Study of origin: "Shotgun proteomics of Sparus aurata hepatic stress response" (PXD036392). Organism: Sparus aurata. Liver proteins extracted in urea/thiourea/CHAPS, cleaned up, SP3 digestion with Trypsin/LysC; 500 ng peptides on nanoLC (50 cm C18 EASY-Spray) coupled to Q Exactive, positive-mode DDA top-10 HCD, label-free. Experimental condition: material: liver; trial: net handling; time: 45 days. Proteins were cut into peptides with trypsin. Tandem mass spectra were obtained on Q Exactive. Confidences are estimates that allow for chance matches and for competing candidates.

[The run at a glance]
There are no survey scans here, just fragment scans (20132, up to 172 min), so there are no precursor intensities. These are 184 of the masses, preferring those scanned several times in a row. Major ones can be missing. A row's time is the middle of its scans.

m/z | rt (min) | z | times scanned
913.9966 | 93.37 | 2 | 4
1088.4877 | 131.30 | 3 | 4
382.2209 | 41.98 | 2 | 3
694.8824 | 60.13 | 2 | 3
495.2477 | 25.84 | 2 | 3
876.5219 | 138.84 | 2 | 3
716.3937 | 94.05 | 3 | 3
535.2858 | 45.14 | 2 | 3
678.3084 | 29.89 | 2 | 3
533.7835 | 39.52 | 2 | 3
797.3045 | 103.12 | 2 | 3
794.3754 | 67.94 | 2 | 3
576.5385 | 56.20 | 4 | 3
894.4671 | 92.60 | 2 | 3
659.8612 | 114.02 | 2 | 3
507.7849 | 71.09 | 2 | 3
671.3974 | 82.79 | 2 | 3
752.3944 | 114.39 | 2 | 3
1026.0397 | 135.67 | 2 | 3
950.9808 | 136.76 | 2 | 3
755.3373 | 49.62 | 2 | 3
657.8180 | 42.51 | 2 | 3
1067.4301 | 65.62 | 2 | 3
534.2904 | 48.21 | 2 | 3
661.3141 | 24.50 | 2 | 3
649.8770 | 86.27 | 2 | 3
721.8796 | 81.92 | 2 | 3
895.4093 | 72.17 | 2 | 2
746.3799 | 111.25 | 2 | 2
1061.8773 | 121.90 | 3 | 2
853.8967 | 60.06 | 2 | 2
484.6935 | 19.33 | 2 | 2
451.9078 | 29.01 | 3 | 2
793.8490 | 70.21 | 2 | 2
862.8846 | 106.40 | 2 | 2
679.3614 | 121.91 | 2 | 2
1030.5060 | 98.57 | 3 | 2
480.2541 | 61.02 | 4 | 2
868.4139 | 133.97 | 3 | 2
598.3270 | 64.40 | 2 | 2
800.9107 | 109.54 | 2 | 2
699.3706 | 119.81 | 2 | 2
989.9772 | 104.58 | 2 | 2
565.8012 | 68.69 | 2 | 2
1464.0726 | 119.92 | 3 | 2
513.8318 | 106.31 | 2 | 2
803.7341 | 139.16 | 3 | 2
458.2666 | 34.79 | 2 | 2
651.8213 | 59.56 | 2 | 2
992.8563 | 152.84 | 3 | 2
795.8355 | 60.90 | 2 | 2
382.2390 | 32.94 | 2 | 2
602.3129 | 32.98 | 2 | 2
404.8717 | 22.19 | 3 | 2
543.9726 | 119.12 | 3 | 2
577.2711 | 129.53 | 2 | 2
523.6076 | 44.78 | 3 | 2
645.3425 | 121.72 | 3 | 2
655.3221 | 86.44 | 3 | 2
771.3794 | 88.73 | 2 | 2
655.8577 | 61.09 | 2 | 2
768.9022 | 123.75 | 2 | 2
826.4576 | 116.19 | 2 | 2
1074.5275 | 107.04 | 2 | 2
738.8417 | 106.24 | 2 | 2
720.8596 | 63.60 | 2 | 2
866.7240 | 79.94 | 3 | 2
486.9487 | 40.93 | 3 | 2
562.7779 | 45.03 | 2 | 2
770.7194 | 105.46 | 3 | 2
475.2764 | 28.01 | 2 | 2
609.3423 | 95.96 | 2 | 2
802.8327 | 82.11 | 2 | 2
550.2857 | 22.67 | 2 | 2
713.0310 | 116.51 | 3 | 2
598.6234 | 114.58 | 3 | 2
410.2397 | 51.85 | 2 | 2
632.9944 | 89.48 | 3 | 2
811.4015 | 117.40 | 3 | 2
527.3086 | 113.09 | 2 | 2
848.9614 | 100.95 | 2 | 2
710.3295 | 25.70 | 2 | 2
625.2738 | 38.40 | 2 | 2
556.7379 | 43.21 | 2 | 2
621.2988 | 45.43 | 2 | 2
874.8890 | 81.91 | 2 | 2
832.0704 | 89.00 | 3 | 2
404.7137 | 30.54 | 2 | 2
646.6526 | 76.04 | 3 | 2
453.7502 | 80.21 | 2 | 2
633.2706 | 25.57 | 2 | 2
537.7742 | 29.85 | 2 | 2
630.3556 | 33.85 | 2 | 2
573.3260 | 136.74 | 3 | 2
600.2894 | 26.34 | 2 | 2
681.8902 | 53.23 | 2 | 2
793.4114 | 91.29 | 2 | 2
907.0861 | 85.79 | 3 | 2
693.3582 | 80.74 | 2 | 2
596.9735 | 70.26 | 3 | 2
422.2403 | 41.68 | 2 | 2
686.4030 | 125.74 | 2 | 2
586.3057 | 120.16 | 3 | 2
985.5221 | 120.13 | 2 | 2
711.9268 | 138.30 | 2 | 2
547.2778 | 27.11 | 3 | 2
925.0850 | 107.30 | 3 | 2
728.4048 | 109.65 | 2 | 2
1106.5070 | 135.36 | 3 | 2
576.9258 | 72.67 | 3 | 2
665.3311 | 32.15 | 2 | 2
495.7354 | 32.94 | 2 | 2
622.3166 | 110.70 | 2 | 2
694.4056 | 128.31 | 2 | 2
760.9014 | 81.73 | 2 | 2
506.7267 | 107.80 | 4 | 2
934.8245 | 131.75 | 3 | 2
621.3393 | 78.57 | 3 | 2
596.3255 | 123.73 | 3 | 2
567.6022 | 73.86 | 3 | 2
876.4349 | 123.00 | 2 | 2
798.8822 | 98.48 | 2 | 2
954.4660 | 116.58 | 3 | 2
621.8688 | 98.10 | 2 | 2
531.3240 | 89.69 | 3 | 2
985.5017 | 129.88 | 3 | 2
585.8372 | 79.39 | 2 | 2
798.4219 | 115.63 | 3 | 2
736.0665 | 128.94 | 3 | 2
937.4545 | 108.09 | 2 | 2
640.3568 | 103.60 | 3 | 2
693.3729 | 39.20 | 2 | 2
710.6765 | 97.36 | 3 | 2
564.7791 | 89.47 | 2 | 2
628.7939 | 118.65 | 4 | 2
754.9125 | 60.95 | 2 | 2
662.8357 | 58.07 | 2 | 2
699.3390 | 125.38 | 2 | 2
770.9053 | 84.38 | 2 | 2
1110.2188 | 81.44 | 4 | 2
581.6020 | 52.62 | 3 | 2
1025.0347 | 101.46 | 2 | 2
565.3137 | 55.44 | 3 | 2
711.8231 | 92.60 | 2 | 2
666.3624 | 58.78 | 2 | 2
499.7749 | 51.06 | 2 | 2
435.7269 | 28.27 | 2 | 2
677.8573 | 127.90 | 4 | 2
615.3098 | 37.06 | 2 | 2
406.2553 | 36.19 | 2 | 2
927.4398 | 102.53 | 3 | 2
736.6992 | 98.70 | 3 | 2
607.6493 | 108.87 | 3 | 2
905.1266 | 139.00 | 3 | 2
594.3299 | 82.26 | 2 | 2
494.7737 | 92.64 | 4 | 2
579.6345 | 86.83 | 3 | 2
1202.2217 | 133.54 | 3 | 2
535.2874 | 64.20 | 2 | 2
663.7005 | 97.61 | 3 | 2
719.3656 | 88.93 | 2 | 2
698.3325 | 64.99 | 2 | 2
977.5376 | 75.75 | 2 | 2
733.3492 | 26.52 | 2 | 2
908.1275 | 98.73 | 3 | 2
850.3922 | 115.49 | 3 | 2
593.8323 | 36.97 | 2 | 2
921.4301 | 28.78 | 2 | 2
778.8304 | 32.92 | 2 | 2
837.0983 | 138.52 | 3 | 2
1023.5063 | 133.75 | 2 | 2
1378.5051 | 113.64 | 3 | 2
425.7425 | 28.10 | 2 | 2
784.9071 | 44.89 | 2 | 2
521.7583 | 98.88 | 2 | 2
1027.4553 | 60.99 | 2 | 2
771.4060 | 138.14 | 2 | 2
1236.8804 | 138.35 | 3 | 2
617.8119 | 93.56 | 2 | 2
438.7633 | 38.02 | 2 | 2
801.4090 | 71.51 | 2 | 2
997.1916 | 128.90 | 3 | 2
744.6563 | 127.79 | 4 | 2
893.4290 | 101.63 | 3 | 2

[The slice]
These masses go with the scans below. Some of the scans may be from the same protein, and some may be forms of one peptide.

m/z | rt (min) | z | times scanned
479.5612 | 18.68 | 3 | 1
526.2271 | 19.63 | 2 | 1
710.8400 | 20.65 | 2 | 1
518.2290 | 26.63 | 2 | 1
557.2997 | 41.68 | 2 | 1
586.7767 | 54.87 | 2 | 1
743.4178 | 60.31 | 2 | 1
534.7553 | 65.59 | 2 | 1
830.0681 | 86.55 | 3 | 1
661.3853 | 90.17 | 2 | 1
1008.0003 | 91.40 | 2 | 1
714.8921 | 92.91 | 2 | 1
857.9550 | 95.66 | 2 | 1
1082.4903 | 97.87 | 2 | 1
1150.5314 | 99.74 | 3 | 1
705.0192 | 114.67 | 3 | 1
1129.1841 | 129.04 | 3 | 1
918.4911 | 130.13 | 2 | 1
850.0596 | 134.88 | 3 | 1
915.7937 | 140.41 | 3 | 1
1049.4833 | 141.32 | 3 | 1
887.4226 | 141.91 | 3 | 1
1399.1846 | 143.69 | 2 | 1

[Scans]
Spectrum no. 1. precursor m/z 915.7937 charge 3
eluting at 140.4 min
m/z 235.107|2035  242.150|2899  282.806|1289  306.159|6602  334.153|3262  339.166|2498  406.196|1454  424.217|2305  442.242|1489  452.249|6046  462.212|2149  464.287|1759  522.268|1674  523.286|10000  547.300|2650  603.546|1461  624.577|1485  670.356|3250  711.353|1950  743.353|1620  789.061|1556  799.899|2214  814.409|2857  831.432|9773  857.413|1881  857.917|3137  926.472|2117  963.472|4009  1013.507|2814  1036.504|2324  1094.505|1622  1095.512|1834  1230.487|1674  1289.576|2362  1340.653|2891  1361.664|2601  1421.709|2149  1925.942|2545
What it could be:
  FWAGIVFPDITHGSSADLPPNVNYK, probability 90%
Assigned peaks:
internal AGI 242.150
a2 306.159
b2 334.153
y3 424.217
b4 462.212
internal PPNVN 522.268
y4 523.286
y7-NH3 814.409
y7 831.432
y19^2 1036.504
y13 1361.664

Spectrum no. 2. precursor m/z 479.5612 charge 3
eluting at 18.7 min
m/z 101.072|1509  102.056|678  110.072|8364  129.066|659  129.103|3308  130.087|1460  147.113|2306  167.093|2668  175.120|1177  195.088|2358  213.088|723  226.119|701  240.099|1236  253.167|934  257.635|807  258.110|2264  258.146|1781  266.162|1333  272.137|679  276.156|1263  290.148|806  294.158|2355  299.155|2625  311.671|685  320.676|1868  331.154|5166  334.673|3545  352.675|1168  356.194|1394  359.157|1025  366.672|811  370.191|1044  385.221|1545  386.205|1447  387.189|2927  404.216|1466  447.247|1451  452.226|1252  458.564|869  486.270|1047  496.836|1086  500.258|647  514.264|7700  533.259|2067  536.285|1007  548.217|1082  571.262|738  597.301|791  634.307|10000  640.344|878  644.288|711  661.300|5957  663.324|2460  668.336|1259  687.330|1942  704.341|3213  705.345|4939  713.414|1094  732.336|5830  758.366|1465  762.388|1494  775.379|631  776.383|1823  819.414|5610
What it could be:
  IRDEM[+15.9949]AATEQEK, probability 99%
Assigned peaks:
Imm-Q 101.072
Imm-E 102.056
y1-H2O 129.103
y1-NH3 130.087
y1 147.113
internal EQ-H2O 240.099
b2-NH3 253.167
b4^2 257.635
internal EQ 258.110
y2-H2O 258.146
internal RD 272.137
y2 276.156
b5^2 331.154
internal TEQ 359.157
b6^2 366.672
b3 385.221
y3-H2O 386.205
y3-NH3 387.189
y3 404.216
a4 486.270
b4 514.264
y4 533.259
internal RDEM[+15.9949] 548.217
b5-CH4SO 597.301
y5 634.307
b5 661.300
b6-CH4SO 668.336
y6-H2O 687.330
a6 704.341
y6 705.345
b6 732.336
y7-H2O 758.366
y7 776.383
Further peaks fit a co-eluting peptide: HGVYNPNR [z=2] - y1 175.120, b2 195.088, b3 294.158, y4 500.258, b5 571.262, y5 663.324, y6 762.388, y7 819.414

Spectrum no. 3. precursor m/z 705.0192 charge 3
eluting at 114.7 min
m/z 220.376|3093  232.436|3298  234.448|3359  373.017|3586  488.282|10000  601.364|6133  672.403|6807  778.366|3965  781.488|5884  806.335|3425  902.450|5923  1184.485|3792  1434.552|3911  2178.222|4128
What it could be:
  SSQLLSHTDEIDDAIAELR, probability 60%
Assigned peaks:
y4 488.282
y5 601.364
y6 672.403
y8 902.450

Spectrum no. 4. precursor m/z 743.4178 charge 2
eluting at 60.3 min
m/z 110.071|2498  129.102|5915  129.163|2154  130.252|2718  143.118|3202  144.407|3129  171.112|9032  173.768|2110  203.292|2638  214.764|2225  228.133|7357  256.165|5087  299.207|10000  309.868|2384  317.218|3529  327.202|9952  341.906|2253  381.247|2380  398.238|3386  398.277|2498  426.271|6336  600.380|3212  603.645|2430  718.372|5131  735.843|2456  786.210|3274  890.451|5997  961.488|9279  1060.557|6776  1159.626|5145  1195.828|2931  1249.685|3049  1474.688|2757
What it could be:
  AVGVVVATAGNTEIGK, probability 99%
Assigned peaks:
y1-H2O 129.102
a2 143.118
b2 171.112
b3 228.133
internal VGV 256.165
y3-H2O 299.207
y3 317.218
b4 327.202
a5 398.277
b5 426.271
y7 718.372
y9 890.451
y10 961.488
y11 1060.557
y12 1159.626

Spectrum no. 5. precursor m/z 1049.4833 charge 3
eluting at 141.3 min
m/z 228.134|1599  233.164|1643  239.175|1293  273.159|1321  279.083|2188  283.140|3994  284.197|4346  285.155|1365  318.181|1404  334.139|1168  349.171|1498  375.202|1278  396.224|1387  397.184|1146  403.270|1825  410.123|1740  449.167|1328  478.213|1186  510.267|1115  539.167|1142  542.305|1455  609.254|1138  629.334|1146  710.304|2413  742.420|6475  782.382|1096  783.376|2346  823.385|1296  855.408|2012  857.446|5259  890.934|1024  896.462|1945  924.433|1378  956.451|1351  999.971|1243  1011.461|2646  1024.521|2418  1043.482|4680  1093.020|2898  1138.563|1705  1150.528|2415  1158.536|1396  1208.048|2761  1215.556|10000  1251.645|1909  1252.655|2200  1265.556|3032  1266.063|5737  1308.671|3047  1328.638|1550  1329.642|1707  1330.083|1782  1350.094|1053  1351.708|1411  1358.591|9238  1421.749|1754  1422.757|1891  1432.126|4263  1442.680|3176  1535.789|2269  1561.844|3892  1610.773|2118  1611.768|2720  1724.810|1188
What it could be:
  IGIFGEDDDVSSMAFTGREFDDLSPAAQR, probability 99%
Assigned peaks:
b3 284.197
internal GIF 318.181
internal FGE 334.139
internal GIFG 375.202
internal FGED 449.167
y5 542.305
y6 629.334
y7 742.420
y15^2 855.408
y8 857.446
y16^2 890.934
y17^2 956.451
y18^2 999.971
y19^2 1043.482
y20^2 1093.020
y21^2 1150.528
y22^2 1208.048
y23^2 1265.556
y23^2 iso1 1266.063
y24^2 1330.083
y25^2 1358.591
y26^2 1432.126
Further peaks fit a co-eluting peptide: FQEHLQLQNLGINPANIGFSTLTMESDK [z=3] - y3 349.171, y4 478.213, y5 609.254, y6 710.304, b6 783.376, y7 823.385, b7 896.462, y8 924.433, y9 1011.461, b8 1024.521, b9 1138.563, y10 1158.536, y11 1215.556, b10 1251.645, b11 1308.671, y12 1328.638, b12 1421.749, y13 1442.680, b13 1535.789, y15 1610.773, y16 1724.810

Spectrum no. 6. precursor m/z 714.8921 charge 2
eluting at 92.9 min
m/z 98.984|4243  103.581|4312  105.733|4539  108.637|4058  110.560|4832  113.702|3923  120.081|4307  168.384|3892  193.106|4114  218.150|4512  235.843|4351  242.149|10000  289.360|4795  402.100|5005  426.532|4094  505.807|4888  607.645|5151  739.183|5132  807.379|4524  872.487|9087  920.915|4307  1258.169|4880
What it could be:
  GALVTDPVVMEVAK, probability 60%
Assigned peaks:
y2 218.150
b3 242.149
y8 872.487

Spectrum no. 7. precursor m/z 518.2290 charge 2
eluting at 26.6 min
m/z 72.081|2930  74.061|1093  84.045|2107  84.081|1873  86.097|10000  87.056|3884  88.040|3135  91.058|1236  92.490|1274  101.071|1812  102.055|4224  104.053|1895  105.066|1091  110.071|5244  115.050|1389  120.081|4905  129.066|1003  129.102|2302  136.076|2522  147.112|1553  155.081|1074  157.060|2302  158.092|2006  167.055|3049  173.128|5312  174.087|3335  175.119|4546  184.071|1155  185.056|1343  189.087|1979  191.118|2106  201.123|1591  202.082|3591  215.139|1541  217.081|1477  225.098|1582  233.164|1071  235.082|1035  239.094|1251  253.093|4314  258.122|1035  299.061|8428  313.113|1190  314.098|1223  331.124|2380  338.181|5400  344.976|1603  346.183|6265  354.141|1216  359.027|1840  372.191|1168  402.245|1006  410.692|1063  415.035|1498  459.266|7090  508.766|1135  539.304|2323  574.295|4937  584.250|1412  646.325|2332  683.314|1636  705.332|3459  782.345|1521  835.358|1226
What it could be:
  NSEMDIGNR, probability 99%
Assigned peaks:
Imm-E-H2O 84.045
Imm-L/I 86.097
a1 87.056
Imm-D 88.040
Imm-E 102.055
Imm-M 104.053
y1-NH3 158.092
a2 174.087
y1 175.119
b2-H2O 184.071
b2-NH3 185.056
b2 202.082
b3-H2O 313.113
b3-NH3 314.098
b3 331.124
y3 346.183
y4 459.266
y5 574.295
y6 705.332

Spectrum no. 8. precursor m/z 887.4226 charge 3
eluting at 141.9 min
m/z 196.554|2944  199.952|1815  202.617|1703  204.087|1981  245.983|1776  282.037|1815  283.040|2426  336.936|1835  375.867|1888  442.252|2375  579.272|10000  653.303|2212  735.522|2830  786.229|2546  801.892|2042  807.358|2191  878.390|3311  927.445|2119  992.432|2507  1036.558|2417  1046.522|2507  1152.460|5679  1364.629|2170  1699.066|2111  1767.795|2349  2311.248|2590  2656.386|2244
What it could be:
  AMPSAGTLPWVQGIVC[+57.0215]NANNPC[+57.0215]FR, probability 90%
Assigned peaks:
y4 579.272
y6 807.358
y7 878.390
y8 992.432
y9 1152.460
y11 1364.629

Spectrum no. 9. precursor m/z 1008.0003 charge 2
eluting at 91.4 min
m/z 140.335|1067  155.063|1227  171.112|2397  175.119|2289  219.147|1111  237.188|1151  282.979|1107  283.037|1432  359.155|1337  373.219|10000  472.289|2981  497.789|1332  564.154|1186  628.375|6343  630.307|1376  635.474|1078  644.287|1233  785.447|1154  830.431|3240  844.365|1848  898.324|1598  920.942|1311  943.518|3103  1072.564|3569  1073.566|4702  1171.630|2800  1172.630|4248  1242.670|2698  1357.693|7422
What it could be:
  VAEDSGVDAVELSDGVVPTR, probability 99%
Assigned peaks:
b2 171.112
y1 175.119
internal DSGV 359.155
y3 373.219
y4 472.289
y6 628.375
y8 830.431
b9 844.365
y9 943.518
y10 1072.564
y10 iso1 1073.566
y11 1171.630
y12 1242.670
y13 1357.693

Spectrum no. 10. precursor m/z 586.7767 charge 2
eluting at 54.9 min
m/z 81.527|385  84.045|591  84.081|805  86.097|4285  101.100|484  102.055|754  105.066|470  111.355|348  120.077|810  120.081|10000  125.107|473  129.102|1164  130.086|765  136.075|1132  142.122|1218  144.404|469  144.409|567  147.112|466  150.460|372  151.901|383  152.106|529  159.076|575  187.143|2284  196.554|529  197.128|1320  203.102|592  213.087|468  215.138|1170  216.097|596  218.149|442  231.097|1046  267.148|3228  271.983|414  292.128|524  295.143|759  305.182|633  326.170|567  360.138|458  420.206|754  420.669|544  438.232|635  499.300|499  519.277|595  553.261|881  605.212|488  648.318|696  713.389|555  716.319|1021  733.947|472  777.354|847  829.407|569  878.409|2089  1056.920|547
What it could be:
  FFTEEVDSAK, probability 99%
Assigned peaks:
Imm-E-H2O 84.045
Imm-K-NH3 84.081
Imm-E 102.055
Imm-F 120.081
y1-H2O 129.102
y1-NH3 130.086
y1 147.112
y2 218.149
a2 267.148
b2 295.143
y3 305.182
internal TEE 360.138
y4 420.206
y5 519.277
y6 648.318
y7 777.354
y8 878.409

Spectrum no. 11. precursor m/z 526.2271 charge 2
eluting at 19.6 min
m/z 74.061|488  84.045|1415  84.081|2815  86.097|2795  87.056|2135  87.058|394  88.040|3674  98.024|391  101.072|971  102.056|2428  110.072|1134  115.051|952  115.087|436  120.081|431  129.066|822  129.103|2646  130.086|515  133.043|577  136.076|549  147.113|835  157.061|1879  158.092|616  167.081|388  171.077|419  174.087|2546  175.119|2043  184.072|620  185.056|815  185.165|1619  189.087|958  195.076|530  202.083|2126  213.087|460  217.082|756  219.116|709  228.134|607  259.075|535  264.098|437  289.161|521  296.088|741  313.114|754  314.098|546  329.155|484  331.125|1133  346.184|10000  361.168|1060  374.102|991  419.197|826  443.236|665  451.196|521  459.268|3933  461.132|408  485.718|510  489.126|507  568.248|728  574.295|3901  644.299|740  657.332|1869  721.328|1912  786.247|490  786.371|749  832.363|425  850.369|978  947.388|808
Compared with scan 7, the neutral mass is about 16.00 Da heavier. Recurring here: that scan's b2, b3, y1, y3, y4 and y5. Shifted by that mass: scan 7's y6 to 721.328.
What it could be:
  NSEM[+15.9949]DIGNR, probability 99%
Assigned peaks:
Imm-E-H2O 84.045
Imm-L/I 86.097
a1 87.056
Imm-D 88.040
Imm-E 102.056
y1-NH3 158.092
a2 174.087
y1 175.119
b2-H2O 184.072
b2-NH3 185.056
internal SE-CO 189.087
b2 202.083
internal SE 217.082
y2 289.161
b3-H2O 313.114
b3-NH3 314.098
y3-NH3 329.155
b3 331.125
y3 346.184
y6^2 361.168
y4 459.268
b4-NH3 461.132
y5 574.295
y6-CH4SO 657.332
y6 721.328
y7-CH4SO 786.371
y7-H2O 832.363
y7 850.369

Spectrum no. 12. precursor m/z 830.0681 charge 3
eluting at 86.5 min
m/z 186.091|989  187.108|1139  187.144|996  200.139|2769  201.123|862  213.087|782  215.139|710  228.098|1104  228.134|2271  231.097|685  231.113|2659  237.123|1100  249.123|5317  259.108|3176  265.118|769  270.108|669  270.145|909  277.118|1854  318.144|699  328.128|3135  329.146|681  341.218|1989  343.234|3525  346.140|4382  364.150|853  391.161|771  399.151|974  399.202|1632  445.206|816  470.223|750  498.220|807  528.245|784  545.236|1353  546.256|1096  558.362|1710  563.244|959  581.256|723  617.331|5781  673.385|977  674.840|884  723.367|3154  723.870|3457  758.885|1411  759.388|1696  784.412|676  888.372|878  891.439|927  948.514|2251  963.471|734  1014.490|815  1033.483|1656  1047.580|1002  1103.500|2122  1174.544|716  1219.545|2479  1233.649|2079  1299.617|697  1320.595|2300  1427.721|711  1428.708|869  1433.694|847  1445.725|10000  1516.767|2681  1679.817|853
What it could be:
  EFSVTGSTYAPDGEVFQDSKPVK, probability 99%
Assigned peaks:
internal SV 187.108
internal VT 201.123
internal PD 213.087
internal TY-CO 237.123
a2 249.123
b2-H2O 259.108
internal TY 265.118
internal PDG 270.108
b2 277.118
y3 343.234
b3-H2O 346.140
b3 364.150
internal FQD 391.161
internal PDGE 399.151
b4-H2O 445.206
internal PDGEV 498.220
b5-H2O 546.256
y5 558.362
y11^2 617.331
y6 673.385
y12^2 674.840
y13^2 723.367
y13^2 iso1 723.870
y14^2 758.885
y14^2 iso1 759.388
y7-NH3 784.412
y8 948.514
y9 1047.580
y11 1233.649
y13-H2O 1427.721
y13-NH3 1428.708
y13 1445.725
y14 1516.767
y15 1679.817

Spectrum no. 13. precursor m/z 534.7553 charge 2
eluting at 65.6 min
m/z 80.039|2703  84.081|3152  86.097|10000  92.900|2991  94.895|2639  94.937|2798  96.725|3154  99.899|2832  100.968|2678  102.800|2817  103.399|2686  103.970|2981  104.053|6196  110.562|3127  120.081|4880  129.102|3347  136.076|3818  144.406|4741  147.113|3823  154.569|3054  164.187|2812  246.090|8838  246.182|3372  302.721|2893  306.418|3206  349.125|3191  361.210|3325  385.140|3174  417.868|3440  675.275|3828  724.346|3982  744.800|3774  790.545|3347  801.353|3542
What it could be:
  MNVFDTDVK, probability 99%
Assigned peaks:
Imm-K-NH3 84.081
Imm-M 104.053
Imm-F 120.081
y1-H2O 129.102
y1 147.113
b2 246.090
y2 246.182
y3 361.210
y6 724.346

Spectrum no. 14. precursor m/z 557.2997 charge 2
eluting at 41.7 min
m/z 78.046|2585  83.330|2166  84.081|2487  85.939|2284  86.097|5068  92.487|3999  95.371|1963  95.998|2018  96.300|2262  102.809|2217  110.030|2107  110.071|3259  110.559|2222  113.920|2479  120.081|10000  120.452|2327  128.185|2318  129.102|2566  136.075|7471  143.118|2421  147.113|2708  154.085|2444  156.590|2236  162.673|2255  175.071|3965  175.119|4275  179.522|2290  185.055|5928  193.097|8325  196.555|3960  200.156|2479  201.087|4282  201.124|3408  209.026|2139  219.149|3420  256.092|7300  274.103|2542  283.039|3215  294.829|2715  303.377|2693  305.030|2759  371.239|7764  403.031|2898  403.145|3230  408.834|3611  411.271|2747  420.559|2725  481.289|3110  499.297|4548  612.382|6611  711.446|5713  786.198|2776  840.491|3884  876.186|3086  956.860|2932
What it could be:
  DSAEVIQPVR, probability 99%
Assigned peaks:
Imm-L/I 86.097
a2 175.071
y1 175.119
b2-H2O 185.055
b3-H2O 256.092
b3 274.103
y3 371.239
b4 403.145
y4-H2O 481.289
y4 499.297
y5 612.382
y6 711.446
y7 840.491

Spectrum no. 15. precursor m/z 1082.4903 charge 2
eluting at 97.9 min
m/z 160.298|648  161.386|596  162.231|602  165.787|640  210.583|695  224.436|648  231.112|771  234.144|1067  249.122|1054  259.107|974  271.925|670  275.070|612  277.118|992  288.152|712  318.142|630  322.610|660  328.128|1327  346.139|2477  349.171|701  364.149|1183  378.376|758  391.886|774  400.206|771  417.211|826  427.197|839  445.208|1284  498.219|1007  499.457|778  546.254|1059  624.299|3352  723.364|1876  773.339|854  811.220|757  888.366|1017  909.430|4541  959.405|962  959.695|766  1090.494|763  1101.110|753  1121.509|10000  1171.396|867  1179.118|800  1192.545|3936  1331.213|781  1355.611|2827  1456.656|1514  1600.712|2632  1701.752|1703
Compared with scan 12, the neutral mass is about 324.22 Da lighter. The peaks in common include that scan's b2 and b3. Moved by the same mass: that scan's y5 to 234.144 (y2 here), y6 to 349.171 (y3 here), y8 to 624.299 (y5 here), y9 to 723.364 (y6 here), y11 to 909.430 (y8 here).
What it could be:
  EFSVTGSTYAPDGEVFQDSK, probability 99%
Assigned peaks:
y2 234.144
a2 249.122
b2-H2O 259.107
b2 277.118
internal SVT 288.152
b3-H2O 346.139
y3 349.171
b3 364.149
b4-H2O 445.208
internal PDGEV 498.219
b5-H2O 546.254
y5 624.299
y6 723.364
y8 909.430
y10 1121.509
y11 1192.545
y12 1355.611
y13 1456.656
y15 1600.712
y16 1701.752

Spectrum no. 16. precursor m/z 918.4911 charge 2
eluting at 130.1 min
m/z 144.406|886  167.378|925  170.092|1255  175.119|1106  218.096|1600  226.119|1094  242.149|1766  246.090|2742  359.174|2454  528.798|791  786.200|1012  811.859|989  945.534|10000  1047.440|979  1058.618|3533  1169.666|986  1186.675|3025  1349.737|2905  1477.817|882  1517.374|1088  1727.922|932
What it could be:
  NMLQYQLPTSLTSLAR, probability 90%
Assigned peaks:
y1 175.119
a2 218.096
internal LQ 242.149
b2 246.090
b3 359.174
y9 945.534
y10 1058.618
y11 1186.675
y12 1349.737

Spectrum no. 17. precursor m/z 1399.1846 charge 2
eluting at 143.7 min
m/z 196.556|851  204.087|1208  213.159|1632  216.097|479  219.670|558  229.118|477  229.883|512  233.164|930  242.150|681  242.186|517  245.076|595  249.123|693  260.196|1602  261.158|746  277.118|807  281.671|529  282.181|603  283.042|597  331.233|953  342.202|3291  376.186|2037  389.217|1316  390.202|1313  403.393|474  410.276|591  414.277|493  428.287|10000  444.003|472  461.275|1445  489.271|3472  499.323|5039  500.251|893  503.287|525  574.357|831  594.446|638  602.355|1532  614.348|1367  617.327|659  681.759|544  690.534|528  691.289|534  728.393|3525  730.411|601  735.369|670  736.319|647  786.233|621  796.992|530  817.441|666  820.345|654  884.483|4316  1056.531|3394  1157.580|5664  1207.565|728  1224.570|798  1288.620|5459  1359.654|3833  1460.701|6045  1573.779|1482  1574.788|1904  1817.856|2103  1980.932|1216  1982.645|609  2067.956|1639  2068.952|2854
What it could be:
  IVEFLQSYDEITAMTGDGVNDAPALK, probability 99%
Assigned peaks:
b2 213.159
internal QS 216.097
internal VE 229.118
internal FL-CO 233.164
internal LQ 242.150
y2-H2O 242.186
internal DE 245.076
internal EF-CO 249.123
y2 260.196
internal FL 261.158
internal EF 277.118
internal PAL 282.181
y3 331.233
b3 342.202
internal VEF 376.186
internal FLQ 389.217
internal EFL 390.202
y4-H2O 410.276
y4 428.287
a4 461.275
b4 489.271
y5 499.323
a5 574.357
b5 602.355
y6 614.348
y7 728.393
b6 730.411
b7 817.441
y9 884.483
y11 1056.531
y12 1157.580
b10 1224.570
y13 1288.620
y14 1359.654
y15 1460.701
y16 1573.779
y16 iso1 1574.788
y18 1817.856
y19 1980.932
y20 2067.956
y20 iso1 2068.952

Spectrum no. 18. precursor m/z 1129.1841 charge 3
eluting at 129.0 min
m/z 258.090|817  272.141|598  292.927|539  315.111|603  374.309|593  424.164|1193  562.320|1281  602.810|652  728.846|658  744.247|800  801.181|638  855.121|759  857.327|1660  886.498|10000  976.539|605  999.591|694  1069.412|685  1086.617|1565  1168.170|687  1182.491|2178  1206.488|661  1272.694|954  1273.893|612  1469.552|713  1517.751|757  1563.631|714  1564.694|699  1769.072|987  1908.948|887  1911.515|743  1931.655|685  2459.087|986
What it could be:
  C[+57.0215]MEGEHIPDIPC[+57.0215]TTVEDEWSIPQVSQSLK, probability 90%
Assigned peaks:
internal PC[+57.0215] 258.090
y5 562.320
b6 744.247
b7 857.327
y8 886.498
y9 999.591
b9 1069.412
y10 1086.617
b10 1182.491
y11 1272.694

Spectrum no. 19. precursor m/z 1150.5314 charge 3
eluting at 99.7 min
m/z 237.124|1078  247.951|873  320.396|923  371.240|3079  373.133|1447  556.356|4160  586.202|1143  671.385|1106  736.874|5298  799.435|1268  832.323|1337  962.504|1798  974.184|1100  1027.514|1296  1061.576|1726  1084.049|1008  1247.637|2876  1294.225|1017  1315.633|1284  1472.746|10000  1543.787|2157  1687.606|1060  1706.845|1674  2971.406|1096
What it could be:
  AEGDSC[+57.0215]SLSEFTITGSTYAPQGEVYQDGKPVR, probability 90%
Assigned peaks:
y3 371.240
b4 373.133
y5 556.356
y6 671.385
y13^2 736.874
y7 799.435
y8 962.504
y9 1061.576
y11 1247.637
y24^2 1315.633
y13 1472.746
y14 1543.787
y15 1706.845

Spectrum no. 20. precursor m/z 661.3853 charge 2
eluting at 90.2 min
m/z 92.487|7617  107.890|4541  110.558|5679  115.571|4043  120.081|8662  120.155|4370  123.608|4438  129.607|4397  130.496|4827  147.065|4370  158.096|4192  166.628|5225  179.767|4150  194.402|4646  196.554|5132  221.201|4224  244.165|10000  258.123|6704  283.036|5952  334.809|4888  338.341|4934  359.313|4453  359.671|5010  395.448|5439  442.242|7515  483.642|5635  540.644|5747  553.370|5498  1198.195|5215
What it could be:
  WAVQQGVPVLPK, probability 90%
Assigned peaks:
y2 244.165
b2 258.123
y5 553.370

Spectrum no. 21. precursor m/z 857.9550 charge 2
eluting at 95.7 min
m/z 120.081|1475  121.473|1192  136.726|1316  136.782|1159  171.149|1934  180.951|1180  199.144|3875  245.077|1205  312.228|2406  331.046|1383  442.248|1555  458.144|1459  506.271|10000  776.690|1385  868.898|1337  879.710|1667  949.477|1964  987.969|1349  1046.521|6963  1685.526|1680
What it could be:
  VVILDEPTAGVDPYAR, probability 90%
Assigned peaks:
a2 171.149
b2 199.144
internal DE 245.077
b3 312.228
y4 506.271
y9 949.477
y10 1046.521

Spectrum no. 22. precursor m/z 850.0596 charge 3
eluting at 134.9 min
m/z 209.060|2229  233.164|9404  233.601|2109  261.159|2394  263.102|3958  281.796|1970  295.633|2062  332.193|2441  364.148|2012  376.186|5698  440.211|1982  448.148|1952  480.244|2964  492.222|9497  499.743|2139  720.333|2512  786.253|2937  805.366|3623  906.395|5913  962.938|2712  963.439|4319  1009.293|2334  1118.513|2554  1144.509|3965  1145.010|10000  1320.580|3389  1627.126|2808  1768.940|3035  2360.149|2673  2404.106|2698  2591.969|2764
What it could be:
  IFDFTLSDTDMDRLSALDC[+57.0215]GQK, probability 90%
Assigned peaks:
a2 233.164
b2 261.159
internal FD 263.102
y3 332.193
internal DFT 364.148
b3 376.186
y4 492.222
y6 720.333
y14^2 805.366
y16^2 906.395
y17^2 962.938
y17^2 iso1 963.439
y20^2 1144.509
y20^2 iso1 1145.010

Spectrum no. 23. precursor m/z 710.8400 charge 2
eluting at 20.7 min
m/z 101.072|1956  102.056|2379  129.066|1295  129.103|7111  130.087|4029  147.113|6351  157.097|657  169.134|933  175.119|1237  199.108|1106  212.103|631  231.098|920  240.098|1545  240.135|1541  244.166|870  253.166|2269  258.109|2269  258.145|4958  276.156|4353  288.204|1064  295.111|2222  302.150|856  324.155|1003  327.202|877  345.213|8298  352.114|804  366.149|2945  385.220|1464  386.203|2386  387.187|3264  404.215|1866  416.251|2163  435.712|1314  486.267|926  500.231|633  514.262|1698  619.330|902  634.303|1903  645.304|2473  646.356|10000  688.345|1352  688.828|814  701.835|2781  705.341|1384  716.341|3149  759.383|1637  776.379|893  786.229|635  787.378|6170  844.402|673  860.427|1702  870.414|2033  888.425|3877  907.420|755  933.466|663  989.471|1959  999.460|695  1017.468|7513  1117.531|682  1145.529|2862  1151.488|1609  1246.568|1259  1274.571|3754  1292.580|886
Against scan 2, the neutral mass is about 16.00 Da lighter. The peaks in common include that scan's b3, b4, y1, y2, y3, y5, y6 and y7. Moved by the same mass: that scan's b5 to 645.304, b6 to 716.341.
What it could be:
  IRDEMAATEQEK, probability 99%
Assigned peaks:
Imm-Q 101.072
Imm-E 102.056
y1-H2O 129.103
y1-NH3 130.087
y1 147.113
internal TE 231.098
internal EQ-H2O 240.098
b2-NH3 253.166
internal EQ 258.109
y2-H2O 258.145
y2 276.156
b3 385.220
y3-H2O 386.203
y3-NH3 387.187
y3 404.215
b8-H2O^2 435.712
a4 486.267
b9-H2O^2 500.231
b4 514.262
y5 634.303
b5 645.304
a6 688.345
prec-H2O^2 701.835
y6 705.341
b6 716.341
a7 759.383
y7 776.379
b7 787.378
a8 860.427
b8-H2O 870.414
b8 888.425
y8 907.420
a9 989.471
b9-H2O 999.460
b9 1017.468
a10 1117.531
b10 1145.529
y10 1151.488
a11 1246.568
b11 1274.571

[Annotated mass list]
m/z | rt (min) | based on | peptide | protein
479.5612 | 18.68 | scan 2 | IRDEM[+15.9949]AATEQEK | a variant or close relative of ATP2A2
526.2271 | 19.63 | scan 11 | NSEM[+15.9949]DIGNR | tgm2l
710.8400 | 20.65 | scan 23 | IRDEMAATEQEK | a variant or close relative of ATP2A2
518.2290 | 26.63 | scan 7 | NSEMDIGNR | tgm2l
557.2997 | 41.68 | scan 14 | DSAEVIQPVR | CRYM
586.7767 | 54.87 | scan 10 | FFTEEVDSAK | ACAD9
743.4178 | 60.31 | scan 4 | AVGVVVATAGNTEIGK | ATP2A2
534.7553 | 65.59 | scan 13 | MNVFDTDVK | ATP2A2
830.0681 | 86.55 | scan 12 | EFSVTGSTYAPDGEVFQDSKPVK | ATP2A2
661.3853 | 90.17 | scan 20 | WAVQQGVPVLPK | Zgc:101765 (A0A671TMT1)
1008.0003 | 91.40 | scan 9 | VAEDSGVDAVELSDGVVPTR | ABCA1
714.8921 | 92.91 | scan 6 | GALVTDPVVMEVAK (uncertain) | Zgc:101765 (A0A671TMT1), if the peptide is right
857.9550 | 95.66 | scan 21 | VVILDEPTAGVDPYAR | ABCA1
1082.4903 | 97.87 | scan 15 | EFSVTGSTYAPDGEVFQDSK | ATP2A2
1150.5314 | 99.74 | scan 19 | AEGDSC[+57.0215]SLSEFTITGSTYAPQGEVYQDGKPVR | a variant or close relative of ATP2A2
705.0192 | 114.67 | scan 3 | SSQLLSHTDEIDDAIAELR (uncertain) | ABCA1, if the peptide is right
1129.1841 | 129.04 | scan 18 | C[+57.0215]MEGEHIPDIPC[+57.0215]TTVEDEWSIPQVSQSLK | ABCA1
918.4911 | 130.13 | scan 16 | NMLQYQLPTSLTSLAR | ABCA1
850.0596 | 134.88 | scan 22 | IFDFTLSDTDMDRLSALDC[+57.0215]GQK | Zgc:101765 (A0A671TMT1)
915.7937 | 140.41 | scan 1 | FWAGIVFPDITHGSSADLPPNVNYK | ABCA1
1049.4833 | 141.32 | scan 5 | IGIFGEDDDVSSMAFTGREFDDLSPAAQR | ATP2A2
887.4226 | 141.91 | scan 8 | AMPSAGTLPWVQGIVC[+57.0215]NANNPC[+57.0215]FR | ABCA1
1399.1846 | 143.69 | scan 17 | IVEFLQSYDEITAMTGDGVNDAPALK | ATP2A2

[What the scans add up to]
- Scans 1, 8, 9, 16, 18 and 21: 6 peptides of P-type phospholipid transporter (ABCA1, A0A671URA4). These scans cover residues 60-83, 536-560, 1058-1073, 1277-1296, 1445-1473 and 2201-2216 of its 2288 residues. Scan 3 may belong here too.
- Scans 2, 4, 5, 12, 13, 15, 17, 19 and 23: 8 peptides of Calcium-transporting ATPase (ATP2A2, A0A671UQP5) or of its close relatives.
- Scans 20 and 22: 2 peptides of Zgc:101765 (LOC115590166, A0A671TMT1). These scans cover residues 237-248 and 261-282 of its 291 residues. Scan 6 may belong here too.